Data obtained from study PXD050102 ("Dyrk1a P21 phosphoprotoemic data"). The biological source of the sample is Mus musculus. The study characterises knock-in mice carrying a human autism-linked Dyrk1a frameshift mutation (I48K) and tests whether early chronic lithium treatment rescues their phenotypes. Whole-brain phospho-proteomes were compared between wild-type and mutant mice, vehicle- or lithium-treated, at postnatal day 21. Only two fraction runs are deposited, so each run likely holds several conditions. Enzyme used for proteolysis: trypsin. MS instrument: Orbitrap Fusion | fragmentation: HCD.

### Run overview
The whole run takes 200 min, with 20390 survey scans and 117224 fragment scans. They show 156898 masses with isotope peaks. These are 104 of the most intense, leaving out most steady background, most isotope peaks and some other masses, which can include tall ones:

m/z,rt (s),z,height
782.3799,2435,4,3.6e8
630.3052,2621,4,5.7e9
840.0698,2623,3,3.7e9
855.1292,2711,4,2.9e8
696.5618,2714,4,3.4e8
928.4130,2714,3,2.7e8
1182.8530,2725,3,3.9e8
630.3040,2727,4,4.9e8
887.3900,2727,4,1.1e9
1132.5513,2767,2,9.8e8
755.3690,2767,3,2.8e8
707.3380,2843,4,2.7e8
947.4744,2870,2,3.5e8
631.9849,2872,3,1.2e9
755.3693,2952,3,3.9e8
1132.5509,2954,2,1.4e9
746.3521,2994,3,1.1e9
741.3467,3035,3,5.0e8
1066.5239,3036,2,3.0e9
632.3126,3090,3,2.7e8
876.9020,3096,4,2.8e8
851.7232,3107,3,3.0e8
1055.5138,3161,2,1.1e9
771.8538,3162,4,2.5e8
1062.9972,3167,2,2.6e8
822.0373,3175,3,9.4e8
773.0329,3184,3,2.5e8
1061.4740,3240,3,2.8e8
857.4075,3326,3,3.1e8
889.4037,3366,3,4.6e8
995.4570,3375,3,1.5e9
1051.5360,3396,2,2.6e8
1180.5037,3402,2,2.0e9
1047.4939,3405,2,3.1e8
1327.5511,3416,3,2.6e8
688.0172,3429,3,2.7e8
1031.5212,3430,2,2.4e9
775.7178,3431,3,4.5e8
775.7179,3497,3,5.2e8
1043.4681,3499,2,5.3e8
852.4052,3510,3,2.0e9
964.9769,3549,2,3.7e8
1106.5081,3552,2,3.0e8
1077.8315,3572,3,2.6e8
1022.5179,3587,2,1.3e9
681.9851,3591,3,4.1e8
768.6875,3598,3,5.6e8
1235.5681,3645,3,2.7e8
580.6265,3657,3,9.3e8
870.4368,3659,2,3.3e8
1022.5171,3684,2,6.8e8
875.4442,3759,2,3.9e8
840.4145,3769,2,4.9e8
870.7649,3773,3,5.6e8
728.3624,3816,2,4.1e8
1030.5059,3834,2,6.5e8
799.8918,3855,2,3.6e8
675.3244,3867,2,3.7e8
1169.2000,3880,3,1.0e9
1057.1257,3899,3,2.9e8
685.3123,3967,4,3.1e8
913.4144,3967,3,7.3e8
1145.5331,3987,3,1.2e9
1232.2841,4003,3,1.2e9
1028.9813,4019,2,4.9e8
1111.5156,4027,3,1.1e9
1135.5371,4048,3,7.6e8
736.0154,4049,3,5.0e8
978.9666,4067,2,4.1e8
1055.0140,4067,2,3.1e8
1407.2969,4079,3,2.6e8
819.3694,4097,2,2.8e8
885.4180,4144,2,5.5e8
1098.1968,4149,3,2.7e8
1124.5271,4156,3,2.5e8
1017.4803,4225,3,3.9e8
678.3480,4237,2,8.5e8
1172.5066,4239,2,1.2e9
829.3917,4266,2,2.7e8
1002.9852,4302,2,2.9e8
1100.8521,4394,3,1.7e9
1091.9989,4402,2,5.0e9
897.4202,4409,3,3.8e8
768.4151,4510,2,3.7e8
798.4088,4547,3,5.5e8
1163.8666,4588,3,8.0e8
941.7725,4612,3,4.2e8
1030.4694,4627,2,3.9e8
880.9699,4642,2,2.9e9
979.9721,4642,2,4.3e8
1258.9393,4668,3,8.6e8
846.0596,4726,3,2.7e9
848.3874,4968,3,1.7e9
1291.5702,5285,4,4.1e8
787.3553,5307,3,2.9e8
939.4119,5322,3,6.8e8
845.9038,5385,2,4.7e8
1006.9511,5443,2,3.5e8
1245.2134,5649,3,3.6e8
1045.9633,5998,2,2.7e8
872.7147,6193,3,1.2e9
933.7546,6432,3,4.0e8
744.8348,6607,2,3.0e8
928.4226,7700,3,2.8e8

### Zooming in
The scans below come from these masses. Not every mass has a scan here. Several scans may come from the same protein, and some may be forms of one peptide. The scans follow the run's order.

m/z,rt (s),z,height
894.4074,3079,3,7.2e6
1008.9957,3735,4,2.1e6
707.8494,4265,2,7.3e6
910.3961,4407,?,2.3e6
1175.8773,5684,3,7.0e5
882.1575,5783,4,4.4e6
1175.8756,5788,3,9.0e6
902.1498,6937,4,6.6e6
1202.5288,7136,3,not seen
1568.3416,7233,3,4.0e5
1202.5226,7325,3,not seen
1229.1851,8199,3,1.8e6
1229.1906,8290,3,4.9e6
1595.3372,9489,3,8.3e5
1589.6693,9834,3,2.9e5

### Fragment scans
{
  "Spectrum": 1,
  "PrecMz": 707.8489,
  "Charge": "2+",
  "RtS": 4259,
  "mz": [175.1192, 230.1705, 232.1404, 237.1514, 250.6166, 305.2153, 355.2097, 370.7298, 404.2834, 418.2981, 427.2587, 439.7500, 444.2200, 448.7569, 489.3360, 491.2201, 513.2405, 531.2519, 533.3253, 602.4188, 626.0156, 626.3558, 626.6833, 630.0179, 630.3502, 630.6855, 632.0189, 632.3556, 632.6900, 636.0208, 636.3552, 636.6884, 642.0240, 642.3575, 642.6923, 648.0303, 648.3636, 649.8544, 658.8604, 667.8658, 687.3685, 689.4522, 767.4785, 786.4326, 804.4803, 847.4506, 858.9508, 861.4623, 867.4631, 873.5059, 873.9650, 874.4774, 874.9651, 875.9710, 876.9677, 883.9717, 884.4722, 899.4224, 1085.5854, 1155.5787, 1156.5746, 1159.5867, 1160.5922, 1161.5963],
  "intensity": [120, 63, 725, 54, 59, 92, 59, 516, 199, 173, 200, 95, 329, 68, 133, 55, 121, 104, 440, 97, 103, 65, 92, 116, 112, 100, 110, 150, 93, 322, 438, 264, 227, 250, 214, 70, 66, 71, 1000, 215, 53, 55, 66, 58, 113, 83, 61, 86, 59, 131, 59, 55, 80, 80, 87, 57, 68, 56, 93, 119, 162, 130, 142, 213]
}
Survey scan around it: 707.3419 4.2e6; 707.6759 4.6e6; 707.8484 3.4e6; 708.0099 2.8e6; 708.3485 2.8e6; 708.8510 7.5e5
Peptide call: (tmtpro)-LALSDS(ph)PDGR
Reliability: 99%
Runners-up: -
Ions assigned: 175.1192: y1 | 232.1404: y2 | 305.2153: whole tag | 418.2981: b1 | 444.2200: y4 | 489.3360: b2 | 513.2405: y5-H3PO4 | 602.4188: b3 | 658.8604: p-H3PO4++ | 689.4522: b4 | 804.4803: b5 | 873.5059: b6-H3PO4 | 899.4224: y9-H3PO4 | 1085.5854: b8-H3PO4

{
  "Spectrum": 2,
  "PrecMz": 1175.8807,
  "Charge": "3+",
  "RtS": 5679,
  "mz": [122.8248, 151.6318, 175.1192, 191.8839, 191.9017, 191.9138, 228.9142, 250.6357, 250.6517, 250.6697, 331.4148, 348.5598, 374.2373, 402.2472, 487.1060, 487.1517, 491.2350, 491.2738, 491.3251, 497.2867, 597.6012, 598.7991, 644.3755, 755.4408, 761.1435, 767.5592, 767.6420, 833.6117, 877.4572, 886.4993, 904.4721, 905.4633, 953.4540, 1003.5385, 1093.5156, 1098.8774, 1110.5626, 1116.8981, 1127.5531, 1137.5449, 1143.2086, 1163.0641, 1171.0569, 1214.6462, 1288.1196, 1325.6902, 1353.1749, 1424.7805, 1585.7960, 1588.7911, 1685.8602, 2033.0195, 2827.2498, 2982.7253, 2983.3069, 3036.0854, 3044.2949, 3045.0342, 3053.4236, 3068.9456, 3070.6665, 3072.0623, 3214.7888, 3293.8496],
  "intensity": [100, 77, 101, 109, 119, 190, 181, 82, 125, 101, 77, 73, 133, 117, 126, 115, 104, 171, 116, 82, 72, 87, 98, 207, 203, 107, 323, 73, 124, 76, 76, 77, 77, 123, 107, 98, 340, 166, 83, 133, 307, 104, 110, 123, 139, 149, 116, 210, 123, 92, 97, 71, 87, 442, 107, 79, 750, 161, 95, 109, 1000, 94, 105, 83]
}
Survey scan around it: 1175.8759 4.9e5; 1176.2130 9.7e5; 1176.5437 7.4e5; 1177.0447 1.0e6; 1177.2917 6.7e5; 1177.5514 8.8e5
Peptide call: (tmtpro)-S(ph)VVNS(ph)PHHSTQSDTC(cam)PLAQEEILEINR
Reliability: 90%
Runners-up: -
Ions assigned: 175.1192: y1 | 402.2472: y3 | 644.3755: y5 | 886.4993: y7 | 1143.2086: p-H3PO4+++ | 1171.0569: y20++ | 1214.6462: y10 | 1288.1196: y22++ | 1424.7805: y12 | 1685.8602: y14

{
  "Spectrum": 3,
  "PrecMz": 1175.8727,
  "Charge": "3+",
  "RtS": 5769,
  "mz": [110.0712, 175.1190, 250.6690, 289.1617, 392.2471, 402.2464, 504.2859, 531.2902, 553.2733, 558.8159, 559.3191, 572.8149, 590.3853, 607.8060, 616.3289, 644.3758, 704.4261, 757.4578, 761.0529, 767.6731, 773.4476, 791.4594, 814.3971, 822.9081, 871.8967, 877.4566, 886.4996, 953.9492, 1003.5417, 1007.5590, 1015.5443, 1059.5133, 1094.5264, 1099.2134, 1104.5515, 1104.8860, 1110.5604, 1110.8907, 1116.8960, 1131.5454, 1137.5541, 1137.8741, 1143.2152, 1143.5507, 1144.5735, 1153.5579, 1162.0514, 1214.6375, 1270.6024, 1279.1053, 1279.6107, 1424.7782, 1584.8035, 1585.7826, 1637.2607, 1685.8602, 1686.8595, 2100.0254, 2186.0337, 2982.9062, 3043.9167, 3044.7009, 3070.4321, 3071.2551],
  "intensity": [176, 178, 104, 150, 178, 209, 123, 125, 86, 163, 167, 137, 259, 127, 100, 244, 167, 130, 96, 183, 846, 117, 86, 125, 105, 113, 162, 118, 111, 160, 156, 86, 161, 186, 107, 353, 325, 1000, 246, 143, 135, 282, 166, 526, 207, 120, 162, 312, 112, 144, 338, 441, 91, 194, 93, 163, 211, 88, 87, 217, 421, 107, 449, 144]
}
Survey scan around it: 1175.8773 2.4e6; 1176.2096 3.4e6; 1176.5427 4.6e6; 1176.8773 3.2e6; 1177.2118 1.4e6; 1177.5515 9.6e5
The same precursor as scan 2, but 2 min later. A modification may sit on another residue here, which would move the fragments between the two sites. Shared peaks include that scan's y1, y3, y5, y7, y10, y12 and y14.
Peptide call: (tmtpro)-SVVNS(ph)PHHSTQS(ph)DTC(cam)PLAQEEILEINR
Reliability: 60%
Runners-up: (tmtpro)-SVVNS(ph)PHHST(ph)QSDTC(cam)PLAQEEILEINR, probability 30%
The peaks do not settle the modification site.
Ions assigned (top candidate): 110.0712: H immonium | 175.1190: y1 | 289.1617: y2 | 392.2471: b1 | 402.2464: y3 | 504.2859: b7-H3PO4++ | 531.2902: y4 | 553.2733: b7++ | 572.8149: b8-H3PO4++ | 590.3853: b3 | 616.3289: b9-H3PO4++ | 644.3758: y5 | 704.4261: b4 | 757.4578: y6 | 773.4476: b5-H3PO4 | 871.8967: b13-H3PO4++ | 886.4996: y7 | 1007.5590: b7-H3PO4 | 1015.5443: y8 | 1143.2152: p-H3PO4+++ | 1143.5507: p-H3PO4+++ 13C | 1162.0514: y20-H3PO4++ | 1214.6375: y10 | 1279.1053: y22-H3PO4++ | 1279.6107: y22-H3PO4++ 13C | 1424.7782: y12 | 1584.8035: y13 | 1685.8602: y14 | 1686.8595: y14 13C | 2186.0337: y19-H3PO4

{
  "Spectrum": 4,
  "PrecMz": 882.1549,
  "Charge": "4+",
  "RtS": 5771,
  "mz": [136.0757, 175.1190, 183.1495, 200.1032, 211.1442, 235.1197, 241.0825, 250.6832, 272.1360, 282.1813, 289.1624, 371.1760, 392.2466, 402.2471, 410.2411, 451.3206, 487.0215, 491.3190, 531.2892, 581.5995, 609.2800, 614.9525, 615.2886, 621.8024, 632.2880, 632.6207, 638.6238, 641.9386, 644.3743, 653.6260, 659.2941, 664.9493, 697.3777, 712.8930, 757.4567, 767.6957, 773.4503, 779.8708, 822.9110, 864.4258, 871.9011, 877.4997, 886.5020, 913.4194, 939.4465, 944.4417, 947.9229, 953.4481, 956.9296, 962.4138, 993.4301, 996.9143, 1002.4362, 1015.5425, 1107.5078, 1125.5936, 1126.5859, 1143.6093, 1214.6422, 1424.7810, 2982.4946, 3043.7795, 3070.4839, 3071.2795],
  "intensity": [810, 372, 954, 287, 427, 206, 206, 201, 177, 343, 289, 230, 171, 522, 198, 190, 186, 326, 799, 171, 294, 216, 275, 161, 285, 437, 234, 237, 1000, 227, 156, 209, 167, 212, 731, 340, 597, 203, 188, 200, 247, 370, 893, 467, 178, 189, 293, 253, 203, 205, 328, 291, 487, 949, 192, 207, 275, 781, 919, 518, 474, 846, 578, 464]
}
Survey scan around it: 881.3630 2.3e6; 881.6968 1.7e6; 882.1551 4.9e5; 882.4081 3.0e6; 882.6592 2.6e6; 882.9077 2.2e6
The same neutral mass as scan 2, in a different charge state, but 2 min later. A modification may sit on another residue here, which would move the fragments between the two sites. Recurring here: that scan's y1, y3, y5, y7, y10 and y12.
Peptide call: (tmtpro)-SVVNS(ph)PHHSTQS(ph)DTC(cam)PLAQEEILEINR
Reliability: 75%
Runners-up: (tmtpro)-SVVNS(ph)PHHS(ph)TQSDTC(cam)PLAQEEILEINR, probability 10%; (tmtpro)-SVVNS(ph)PHHSTQSDT(ph)C(cam)PLAQEEILEINR, probability 10%; (tmtpro)-SVVNS(ph)PHHST(ph)QSDTC(cam)PLAQEEILEINR, probability 5%
The peaks do not settle the modification site.
Ions assigned (top candidate): 175.1190: y1 | 183.1495: PL-CO internal | 200.1032: AQ internal | 211.1442: PL internal | 235.1197: PH internal | 272.1360: y2-NH3 | 282.1813: PLA internal | 289.1624: y2 | 371.1760: C(cam)PL internal | 392.2466: b1 | 402.2471: y3 | 410.2411: PLAQ internal | 491.3190: b2 | 531.2892: y4 | 621.8024: b8++ | 644.3743: y5 | 712.8930: y12++ | 757.4567: y6 | 773.4503: b5-H3PO4 | 779.8708: b11++ | 871.9011: b13-H3PO4++ | 886.5020: y7 | 962.4138: b14-H2O++ | 1002.4362: b15-H3PO4++ | 1015.5425: y8 | 1107.5078: b17-H3PO4++ | 1125.5936: y9-H2O | 1126.5859: y9-NH3 | 1143.6093: y9 | 1214.6422: y10 | 1424.7810: y12

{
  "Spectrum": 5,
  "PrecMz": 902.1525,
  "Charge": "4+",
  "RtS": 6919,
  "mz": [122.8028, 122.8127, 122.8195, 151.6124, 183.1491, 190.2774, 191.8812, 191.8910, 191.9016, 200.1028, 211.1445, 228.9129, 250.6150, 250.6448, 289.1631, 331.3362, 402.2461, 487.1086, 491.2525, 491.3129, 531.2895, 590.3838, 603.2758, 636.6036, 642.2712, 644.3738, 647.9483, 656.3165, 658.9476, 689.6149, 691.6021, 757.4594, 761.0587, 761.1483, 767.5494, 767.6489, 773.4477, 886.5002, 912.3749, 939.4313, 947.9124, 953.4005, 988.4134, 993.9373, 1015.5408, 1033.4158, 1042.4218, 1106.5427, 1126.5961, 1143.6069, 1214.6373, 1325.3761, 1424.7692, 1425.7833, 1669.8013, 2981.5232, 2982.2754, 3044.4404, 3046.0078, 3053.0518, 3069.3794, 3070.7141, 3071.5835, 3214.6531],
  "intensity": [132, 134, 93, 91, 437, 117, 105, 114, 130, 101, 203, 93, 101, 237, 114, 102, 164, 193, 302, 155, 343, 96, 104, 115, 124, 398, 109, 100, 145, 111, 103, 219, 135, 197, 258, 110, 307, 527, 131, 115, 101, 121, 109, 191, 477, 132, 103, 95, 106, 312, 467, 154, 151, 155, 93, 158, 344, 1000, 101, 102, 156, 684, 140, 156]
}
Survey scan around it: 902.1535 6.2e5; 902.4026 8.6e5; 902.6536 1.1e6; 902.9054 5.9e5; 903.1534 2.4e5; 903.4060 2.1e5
Peptide call: (tmtpro)-SVVNS(ph)PHHS(ph)TQS(ph)DTC(cam)PLAQEEILEINR
Reliability: 50%
Runners-up: (tmtpro)-SVVNS(ph)PHHS(ph)T(ph)QSDTC(cam)PLAQEEILEINR, probability 25%; (tmtpro)-SVVNS(ph)PHHS(ph)TQSDT(ph)C(cam)PLAQEEILEINR, probability 15%
The peaks do not settle the modification site.
Ions assigned (top candidate): 289.1631: y2 | 402.2461: y3 | 491.3129: b2 | 531.2895: y4 | 590.3838: b3 | 644.3738: y5 | 656.3165: b9-H3PO4++ | 757.4594: y6 | 773.4477: b5-H3PO4 | 886.5002: y7 | 1015.5408: y8 | 1042.4218: b15-H3PO4++ | 1143.6069: y9 | 1214.6373: y10 | 1424.7692: y12 | 1425.7833: y12 13C

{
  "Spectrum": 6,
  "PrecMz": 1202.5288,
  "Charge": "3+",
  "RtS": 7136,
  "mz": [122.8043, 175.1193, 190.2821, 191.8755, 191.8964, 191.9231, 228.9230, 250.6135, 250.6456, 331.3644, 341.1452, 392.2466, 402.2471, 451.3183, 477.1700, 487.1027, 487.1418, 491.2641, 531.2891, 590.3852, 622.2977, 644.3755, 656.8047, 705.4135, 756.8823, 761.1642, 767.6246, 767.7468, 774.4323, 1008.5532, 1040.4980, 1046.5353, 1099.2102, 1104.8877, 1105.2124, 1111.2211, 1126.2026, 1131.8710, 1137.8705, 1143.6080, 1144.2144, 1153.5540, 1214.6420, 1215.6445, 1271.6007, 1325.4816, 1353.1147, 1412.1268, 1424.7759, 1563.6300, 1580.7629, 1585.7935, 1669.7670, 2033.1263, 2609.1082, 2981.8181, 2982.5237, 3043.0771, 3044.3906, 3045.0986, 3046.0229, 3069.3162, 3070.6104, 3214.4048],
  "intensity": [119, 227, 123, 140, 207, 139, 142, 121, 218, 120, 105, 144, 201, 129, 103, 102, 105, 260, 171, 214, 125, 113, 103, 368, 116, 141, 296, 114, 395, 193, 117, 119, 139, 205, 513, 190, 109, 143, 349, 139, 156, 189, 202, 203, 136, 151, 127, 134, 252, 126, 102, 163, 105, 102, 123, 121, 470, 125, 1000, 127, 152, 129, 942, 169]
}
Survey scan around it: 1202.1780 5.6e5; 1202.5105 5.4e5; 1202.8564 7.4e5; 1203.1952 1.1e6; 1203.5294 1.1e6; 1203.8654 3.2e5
Peptide call: (tmtpro)-SVVNSPHHS(ph)T(ph)QS(ph)DTC(cam)PLAQEEILEINR
Reliability: 15%
Runners-up: (tmtpro)-SVVNSPHHS(ph)TQS(ph)DT(ph)C(cam)PLAQEEILEINR, probability 15%; (tmtpro)-SVVNS(ph)PHHS(ph)TQS(ph)DTC(cam)PLAQEEILEINR, probability 10%; (tmtpro)-SVVNS(ph)PHHS(ph)T(ph)QSDTC(cam)PLAQEEILEINR, probability 10%
The peaks do not settle the modification site.
Ions assigned (top candidate): 175.1193: y1 | 392.2466: b1 | 402.2471: y3 | 531.2891: y4 | 590.3852: b3 | 644.3755: y5 | 656.8047: b9-NH3++ | 774.4323: b5-NH3 | 1008.5532: b7-NH3 | 1143.6080: y9 | 1214.6420: y10 | 1215.6445: y10 13C | 1424.7759: y12

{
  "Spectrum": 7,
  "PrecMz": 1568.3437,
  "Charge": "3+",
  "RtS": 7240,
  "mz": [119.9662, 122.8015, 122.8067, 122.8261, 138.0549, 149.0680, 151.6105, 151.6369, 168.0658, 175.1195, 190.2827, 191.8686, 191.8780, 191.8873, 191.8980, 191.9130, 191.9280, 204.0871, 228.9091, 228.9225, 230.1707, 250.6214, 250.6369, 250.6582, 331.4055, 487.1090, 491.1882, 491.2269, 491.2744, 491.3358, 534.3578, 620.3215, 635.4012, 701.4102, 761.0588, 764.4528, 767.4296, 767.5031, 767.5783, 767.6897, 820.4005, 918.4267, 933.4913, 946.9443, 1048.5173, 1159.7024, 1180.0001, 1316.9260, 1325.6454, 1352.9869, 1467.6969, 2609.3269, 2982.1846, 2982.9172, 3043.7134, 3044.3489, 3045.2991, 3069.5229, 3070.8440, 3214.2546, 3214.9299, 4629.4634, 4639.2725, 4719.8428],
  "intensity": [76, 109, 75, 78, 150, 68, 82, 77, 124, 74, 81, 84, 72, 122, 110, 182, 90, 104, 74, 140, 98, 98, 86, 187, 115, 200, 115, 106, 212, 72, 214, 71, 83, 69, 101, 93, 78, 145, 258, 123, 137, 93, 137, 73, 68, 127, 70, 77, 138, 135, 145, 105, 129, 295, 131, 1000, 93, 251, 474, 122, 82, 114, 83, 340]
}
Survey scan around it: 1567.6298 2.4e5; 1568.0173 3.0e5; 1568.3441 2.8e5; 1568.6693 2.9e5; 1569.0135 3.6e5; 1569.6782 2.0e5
Peptide call: (tmtpro)-DAEEALDSFGGAPLDNSADDADADGPGDSGDGEDELEM(ox)T(ph)K(tmtpro)
Reliability: 60%
Runners-up: -
Ions assigned: 491.2744: b2 | 534.3578: y2-H3PO4 | 620.3215: b3 | 820.4005: b5 | 933.4913: b6 | 1048.5173: b7 | 1467.6969: b12

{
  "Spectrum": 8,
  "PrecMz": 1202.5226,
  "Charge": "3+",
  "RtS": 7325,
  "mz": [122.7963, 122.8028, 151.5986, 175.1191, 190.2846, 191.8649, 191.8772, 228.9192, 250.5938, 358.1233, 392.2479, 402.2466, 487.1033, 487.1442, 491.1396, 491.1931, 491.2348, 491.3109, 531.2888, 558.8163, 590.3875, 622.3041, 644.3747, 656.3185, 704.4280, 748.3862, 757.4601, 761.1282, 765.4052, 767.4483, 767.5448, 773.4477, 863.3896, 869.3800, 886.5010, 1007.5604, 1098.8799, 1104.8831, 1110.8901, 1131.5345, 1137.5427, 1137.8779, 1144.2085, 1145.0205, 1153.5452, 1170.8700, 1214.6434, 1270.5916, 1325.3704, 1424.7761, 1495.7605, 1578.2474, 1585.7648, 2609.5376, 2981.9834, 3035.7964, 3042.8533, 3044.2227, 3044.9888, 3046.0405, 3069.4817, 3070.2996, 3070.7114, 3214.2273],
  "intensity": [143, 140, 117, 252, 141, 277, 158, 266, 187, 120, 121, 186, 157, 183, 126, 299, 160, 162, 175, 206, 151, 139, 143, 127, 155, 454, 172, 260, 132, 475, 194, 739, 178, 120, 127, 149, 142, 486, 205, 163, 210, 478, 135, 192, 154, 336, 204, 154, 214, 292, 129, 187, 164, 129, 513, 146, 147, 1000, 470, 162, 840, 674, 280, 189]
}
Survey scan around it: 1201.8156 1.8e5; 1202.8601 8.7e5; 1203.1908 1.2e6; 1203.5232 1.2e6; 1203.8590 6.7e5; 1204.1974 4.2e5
Peptide call: (tmtpro)-SVVNS(ph)PHHS(ph)TQS(ph)DTC(cam)PLAQEEILEINR
Reliability: 45%
Runners-up: (tmtpro)-SVVNS(ph)PHHS(ph)TQSDT(ph)C(cam)PLAQEEILEINR, probability 25%; (tmtpro)-SVVNS(ph)PHHS(ph)T(ph)QSDTC(cam)PLAQEEILEINR, probability 20%
The peaks do not settle the modification site.
Ions assigned (top candidate): 175.1191: y1 | 392.2479: b1 | 402.2466: y3 | 491.3109: b2 | 531.2888: y4 | 590.3875: b3 | 644.3747: y5 | 656.3185: b9-H3PO4++ | 704.4280: b4 | 757.4601: y6 | 773.4477: b5-H3PO4 | 886.5010: y7 | 1007.5604: b7-H3PO4 | 1214.6434: y10 | 1424.7761: y12

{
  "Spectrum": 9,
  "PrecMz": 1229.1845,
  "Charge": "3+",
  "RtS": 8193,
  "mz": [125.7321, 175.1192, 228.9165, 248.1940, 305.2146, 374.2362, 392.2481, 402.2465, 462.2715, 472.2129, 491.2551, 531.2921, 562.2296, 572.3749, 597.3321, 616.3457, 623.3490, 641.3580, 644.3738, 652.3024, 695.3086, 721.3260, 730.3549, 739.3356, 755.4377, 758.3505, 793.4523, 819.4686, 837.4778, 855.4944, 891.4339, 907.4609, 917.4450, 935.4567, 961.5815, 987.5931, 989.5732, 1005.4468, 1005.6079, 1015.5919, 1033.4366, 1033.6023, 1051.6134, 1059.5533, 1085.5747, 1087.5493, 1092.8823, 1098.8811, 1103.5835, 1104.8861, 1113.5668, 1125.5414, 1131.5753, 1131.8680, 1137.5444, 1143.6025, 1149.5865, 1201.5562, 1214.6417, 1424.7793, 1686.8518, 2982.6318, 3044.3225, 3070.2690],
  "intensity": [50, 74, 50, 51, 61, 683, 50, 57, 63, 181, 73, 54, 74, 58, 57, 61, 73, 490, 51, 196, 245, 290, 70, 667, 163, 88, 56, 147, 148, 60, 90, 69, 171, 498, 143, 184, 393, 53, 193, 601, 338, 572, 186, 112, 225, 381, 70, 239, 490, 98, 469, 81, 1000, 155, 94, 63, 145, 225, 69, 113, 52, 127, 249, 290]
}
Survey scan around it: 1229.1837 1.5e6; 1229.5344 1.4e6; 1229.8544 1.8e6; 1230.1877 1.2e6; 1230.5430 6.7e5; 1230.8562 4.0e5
Peptide call: (tmtpro)-S(ph)VVNS(ph)PHHS(ph)TQS(ph)DTC(cam)PLAQEEILEINR
Reliability: 30%
Runners-up: (tmtpro)-S(ph)VVNS(ph)PHHS(ph)T(ph)QSDTC(cam)PLAQEEILEINR, probability 20%; (tmtpro)-S(ph)VVNS(ph)PHHS(ph)TQSDT(ph)C(cam)PLAQEEILEINR, probability 15%; (tmtpro)-S(ph)VVNS(ph)PHHST(ph)QS(ph)DTC(cam)PLAQEEILEINR, probability 10%
The peaks do not settle the modification site.
Ions assigned (top candidate): 175.1192: y1 | 305.2146: whole tag | 402.2465: y3 | 472.2129: b1 | 531.2921: y4 | 572.3749: b3-H3PO4 | 644.3738: y5 | 935.4567: y16-H3PO4++ | 1143.6025: y9 | 1214.6417: y10 | 1424.7793: y12

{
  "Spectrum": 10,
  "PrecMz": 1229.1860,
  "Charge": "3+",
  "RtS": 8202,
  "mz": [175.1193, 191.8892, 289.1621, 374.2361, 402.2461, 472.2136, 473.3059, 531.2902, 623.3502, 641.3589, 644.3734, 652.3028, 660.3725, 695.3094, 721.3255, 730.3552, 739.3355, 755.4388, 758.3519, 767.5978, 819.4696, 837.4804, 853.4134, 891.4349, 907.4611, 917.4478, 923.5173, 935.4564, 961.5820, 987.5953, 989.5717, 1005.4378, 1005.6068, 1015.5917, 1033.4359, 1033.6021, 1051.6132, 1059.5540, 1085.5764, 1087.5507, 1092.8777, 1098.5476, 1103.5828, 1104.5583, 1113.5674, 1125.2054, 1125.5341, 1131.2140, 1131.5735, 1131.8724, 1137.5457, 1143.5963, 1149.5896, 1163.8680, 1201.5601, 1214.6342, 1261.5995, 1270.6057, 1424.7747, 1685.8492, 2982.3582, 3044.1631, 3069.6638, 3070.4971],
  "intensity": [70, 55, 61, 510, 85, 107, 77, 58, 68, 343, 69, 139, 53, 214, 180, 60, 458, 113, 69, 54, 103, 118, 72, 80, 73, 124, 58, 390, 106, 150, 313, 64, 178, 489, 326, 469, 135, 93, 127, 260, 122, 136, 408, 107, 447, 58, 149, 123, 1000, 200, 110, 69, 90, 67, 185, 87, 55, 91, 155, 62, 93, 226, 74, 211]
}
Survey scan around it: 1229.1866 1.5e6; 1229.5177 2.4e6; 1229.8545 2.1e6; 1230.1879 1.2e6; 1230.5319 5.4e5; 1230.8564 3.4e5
Peptide call: (tmtpro)-S(ph)VVNS(ph)PHHS(ph)TQS(ph)DTC(cam)PLAQEEILEINR
Reliability: 40%
Runners-up: (tmtpro)-S(ph)VVNS(ph)PHHS(ph)T(ph)QSDTC(cam)PLAQEEILEINR, probability 30%; (tmtpro)-S(ph)VVNS(ph)PHHST(ph)QS(ph)DTC(cam)PLAQEEILEINR, probability 15%
The peaks do not settle the modification site.
Ions assigned (top candidate): 175.1193: y1 | 289.1621: y2 | 402.2461: y3 | 472.2136: b1 | 473.3059: b2-H3PO4 | 531.2902: y4 | 644.3734: y5 | 853.4134: b5-H3PO4 | 935.4564: y16-H3PO4++ | 1143.5963: y9 | 1214.6342: y10 | 1424.7747: y12 | 1685.8492: y14

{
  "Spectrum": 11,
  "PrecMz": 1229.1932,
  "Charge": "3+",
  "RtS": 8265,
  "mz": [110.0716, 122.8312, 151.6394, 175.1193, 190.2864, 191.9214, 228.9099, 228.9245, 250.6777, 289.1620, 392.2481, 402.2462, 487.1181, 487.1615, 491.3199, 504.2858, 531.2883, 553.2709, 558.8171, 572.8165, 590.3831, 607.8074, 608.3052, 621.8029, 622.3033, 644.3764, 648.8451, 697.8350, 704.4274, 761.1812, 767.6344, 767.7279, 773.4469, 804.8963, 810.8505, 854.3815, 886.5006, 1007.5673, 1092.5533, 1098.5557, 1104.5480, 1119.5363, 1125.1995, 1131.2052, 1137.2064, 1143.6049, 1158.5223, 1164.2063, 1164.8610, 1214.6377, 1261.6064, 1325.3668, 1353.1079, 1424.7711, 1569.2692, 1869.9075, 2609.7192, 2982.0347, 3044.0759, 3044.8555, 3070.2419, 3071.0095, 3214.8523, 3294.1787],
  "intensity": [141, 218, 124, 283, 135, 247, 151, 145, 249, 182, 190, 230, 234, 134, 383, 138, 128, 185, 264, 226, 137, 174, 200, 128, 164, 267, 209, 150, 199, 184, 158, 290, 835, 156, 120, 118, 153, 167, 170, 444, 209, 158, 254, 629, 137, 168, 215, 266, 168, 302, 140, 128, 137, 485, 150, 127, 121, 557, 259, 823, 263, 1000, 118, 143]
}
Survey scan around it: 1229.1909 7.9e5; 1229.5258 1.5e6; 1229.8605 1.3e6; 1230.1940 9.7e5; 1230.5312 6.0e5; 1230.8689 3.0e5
Against scan 2, this peptide measures about 159.94 Da heavier. The peaks in common include that scan's y1, y3, y5, y7, y10 and y12.
Peptide call: (tmtpro)-SVVNS(ph)PHHS(ph)T(ph)QSDT(ph)C(cam)PLAQEEILEINR
Reliability: 55%
Runners-up: (tmtpro)-SVVNS(ph)PHHS(ph)T(ph)QS(ph)DTC(cam)PLAQEEILEINR, probability 40%
The peaks do not settle the modification site.
Ions assigned (top candidate): 110.0716: H immonium | 175.1193: y1 | 289.1620: y2 | 392.2481: b1 | 402.2462: y3 | 491.3199: b2 | 504.2858: b7-H3PO4++ | 531.2883: y4 | 553.2709: b7++ | 572.8165: b8-H3PO4++ | 590.3831: b3 | 621.8029: b8++ | 622.3033: b8++ 13C | 644.3764: y5 | 704.4274: b4 | 773.4469: b5-H3PO4 | 810.8505: b11-H3PO4++ | 886.5006: y7 | 1007.5673: b7-H3PO4 | 1143.6049: y9 | 1214.6377: y10 | 1424.7711: y12 | 1869.9075: y16-H3PO4

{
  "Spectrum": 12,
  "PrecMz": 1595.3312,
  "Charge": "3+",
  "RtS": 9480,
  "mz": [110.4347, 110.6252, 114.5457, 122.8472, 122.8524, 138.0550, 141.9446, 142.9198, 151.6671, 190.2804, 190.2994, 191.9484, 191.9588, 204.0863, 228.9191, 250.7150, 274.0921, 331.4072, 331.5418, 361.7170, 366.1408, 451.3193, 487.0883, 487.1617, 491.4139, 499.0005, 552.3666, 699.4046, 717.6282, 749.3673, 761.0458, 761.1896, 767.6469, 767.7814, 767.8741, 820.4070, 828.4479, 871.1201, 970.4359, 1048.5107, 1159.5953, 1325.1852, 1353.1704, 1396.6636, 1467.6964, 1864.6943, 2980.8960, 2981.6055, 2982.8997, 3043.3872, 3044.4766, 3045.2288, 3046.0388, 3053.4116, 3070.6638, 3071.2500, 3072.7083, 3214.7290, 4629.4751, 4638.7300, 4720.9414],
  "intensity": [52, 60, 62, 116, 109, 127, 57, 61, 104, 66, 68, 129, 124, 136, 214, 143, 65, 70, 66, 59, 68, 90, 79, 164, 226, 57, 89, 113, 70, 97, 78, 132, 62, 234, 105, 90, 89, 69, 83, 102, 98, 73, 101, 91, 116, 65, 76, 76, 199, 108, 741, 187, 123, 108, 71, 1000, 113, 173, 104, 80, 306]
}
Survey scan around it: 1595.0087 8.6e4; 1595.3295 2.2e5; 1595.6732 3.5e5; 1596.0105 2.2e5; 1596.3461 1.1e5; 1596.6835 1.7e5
Peptide call: (tmtpro)-DAEEALDSFGGAPLDNS(ph)ADDADADGPGDS(ph)GDGEDELEM(ox)TK(tmtpro) selected as M+1
Reliability: 50%
Runners-up: (tmtpro)-DAEEALDSFGGAPLDN(deam)S(ph)ADDADADGPGDS(ph)GDGEDELEM(ox)TK(tmtpro), probability 5%
Either deamidation, or the instrument picked a heavier isotope.
Ions assigned (top candidate): 451.3193: y1 | 552.3666: y2 | 699.4046: y3 | 749.3673: b4 | 820.4070: b5 | 828.4479: y4 | 1048.5107: b7 | 1396.6636: b11 | 1467.6964: b12

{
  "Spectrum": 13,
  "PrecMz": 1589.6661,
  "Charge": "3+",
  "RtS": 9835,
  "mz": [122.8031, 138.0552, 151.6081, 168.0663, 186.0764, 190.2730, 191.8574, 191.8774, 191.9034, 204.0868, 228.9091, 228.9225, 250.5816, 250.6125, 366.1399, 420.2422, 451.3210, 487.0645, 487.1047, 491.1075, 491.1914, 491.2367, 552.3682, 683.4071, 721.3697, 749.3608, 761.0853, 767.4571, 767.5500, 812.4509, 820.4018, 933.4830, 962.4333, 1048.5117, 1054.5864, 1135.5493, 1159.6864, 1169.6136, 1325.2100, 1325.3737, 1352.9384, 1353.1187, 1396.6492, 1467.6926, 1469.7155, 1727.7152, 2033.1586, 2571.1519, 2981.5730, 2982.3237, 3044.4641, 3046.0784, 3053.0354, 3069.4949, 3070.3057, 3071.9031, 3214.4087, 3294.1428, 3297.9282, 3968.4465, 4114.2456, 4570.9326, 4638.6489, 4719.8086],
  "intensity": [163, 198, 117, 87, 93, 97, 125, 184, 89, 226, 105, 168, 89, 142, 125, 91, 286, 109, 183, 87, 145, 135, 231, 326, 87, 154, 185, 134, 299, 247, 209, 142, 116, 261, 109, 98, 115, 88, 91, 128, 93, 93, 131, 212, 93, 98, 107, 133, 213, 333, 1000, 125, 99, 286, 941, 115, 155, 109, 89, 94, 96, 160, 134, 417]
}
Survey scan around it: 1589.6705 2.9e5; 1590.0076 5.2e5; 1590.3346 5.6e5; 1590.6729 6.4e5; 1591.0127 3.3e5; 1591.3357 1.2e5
Peptide call: (tmtpro)-DAEEALDSFGGAPLDNS(ph)ADDADADGPGDS(ph)GDGEDELEMTK(tmtpro)
Reliability: 90%
Runners-up: -
Ions assigned: 420.2422: b1 | 451.3210: y1 | 552.3682: y2 | 683.4071: y3 | 721.3697: a4 | 749.3608: b4 | 812.4509: y4 | 820.4018: b5 | 933.4830: b6 | 1048.5117: b7 | 1054.5864: y6 | 1135.5493: b8 | 1169.6136: y7 | 1396.6492: b11 | 1467.6926: b12

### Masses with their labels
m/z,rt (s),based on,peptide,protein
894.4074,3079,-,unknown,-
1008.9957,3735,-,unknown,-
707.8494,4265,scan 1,(tmtpro)-LALSDS(ph)PDGR,Kcnc1
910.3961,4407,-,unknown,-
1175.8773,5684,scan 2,(tmtpro)-S(ph)VVNS(ph)PHHSTQSDTC(cam)PLAQEEILEINR,Kcnc1
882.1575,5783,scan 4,(tmtpro)-SVVNS(ph)PHHSTQS(ph)DTC(cam)PLAQEEILEINR (site uncertain),Kcnc1
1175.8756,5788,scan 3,(tmtpro)-SVVNS(ph)PHHSTQS(ph)DTC(cam)PLAQEEILEINR (site uncertain),Kcnc1
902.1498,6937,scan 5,(tmtpro)-SVVNS(ph)PHHS(ph)TQS(ph)DTC(cam)PLAQEEILEINR (site uncertain),Kcnc1
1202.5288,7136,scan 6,(tmtpro)-SVVNSPHHS(ph)T(ph)QS(ph)DTC(cam)PLAQEEILEINR (only a guess),"Kcnc1, if the peptide is right"
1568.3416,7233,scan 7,(tmtpro)-DAEEALDSFGGAPLDNSADDADADGPGDSGDGEDELEM(ox)T(ph)K(tmtpro) (uncertain),"Kcnc1, if the peptide is right"
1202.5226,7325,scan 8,(tmtpro)-SVVNS(ph)PHHS(ph)TQS(ph)DTC(cam)PLAQEEILEINR (site uncertain),Kcnc1
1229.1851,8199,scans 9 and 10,(tmtpro)-S(ph)VVNS(ph)PHHS(ph)TQS(ph)DTC(cam)PLAQEEILEINR (site uncertain),Kcnc1
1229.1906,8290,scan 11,(tmtpro)-SVVNS(ph)PHHS(ph)T(ph)QSDT(ph)C(cam)PLAQEEILEINR (site uncertain),Kcnc1
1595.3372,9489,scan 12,(tmtpro)-DAEEALDSFGGAPLDNS(ph)ADDADADGPGDS(ph)GDGEDELEM(ox)TK(tmtpro) selected as M+1 (uncertain),"Kcnc1, if the peptide is right"
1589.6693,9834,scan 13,(tmtpro)-DAEEALDSFGGAPLDNS(ph)ADDADADGPGDS(ph)GDGEDELEMTK(tmtpro),Kcnc1

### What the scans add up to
- Scans 1, 2, 3, 4, 5, 8, 10, 11 and 13: 3 peptides of Voltage-gated potassium channel KCNC1 (Kcnc1, P15388). These scans cover residues 114-153, 155-164 and 474-500 of its 511 residues. Scans 6, 7, 9 and 12 may belong here too.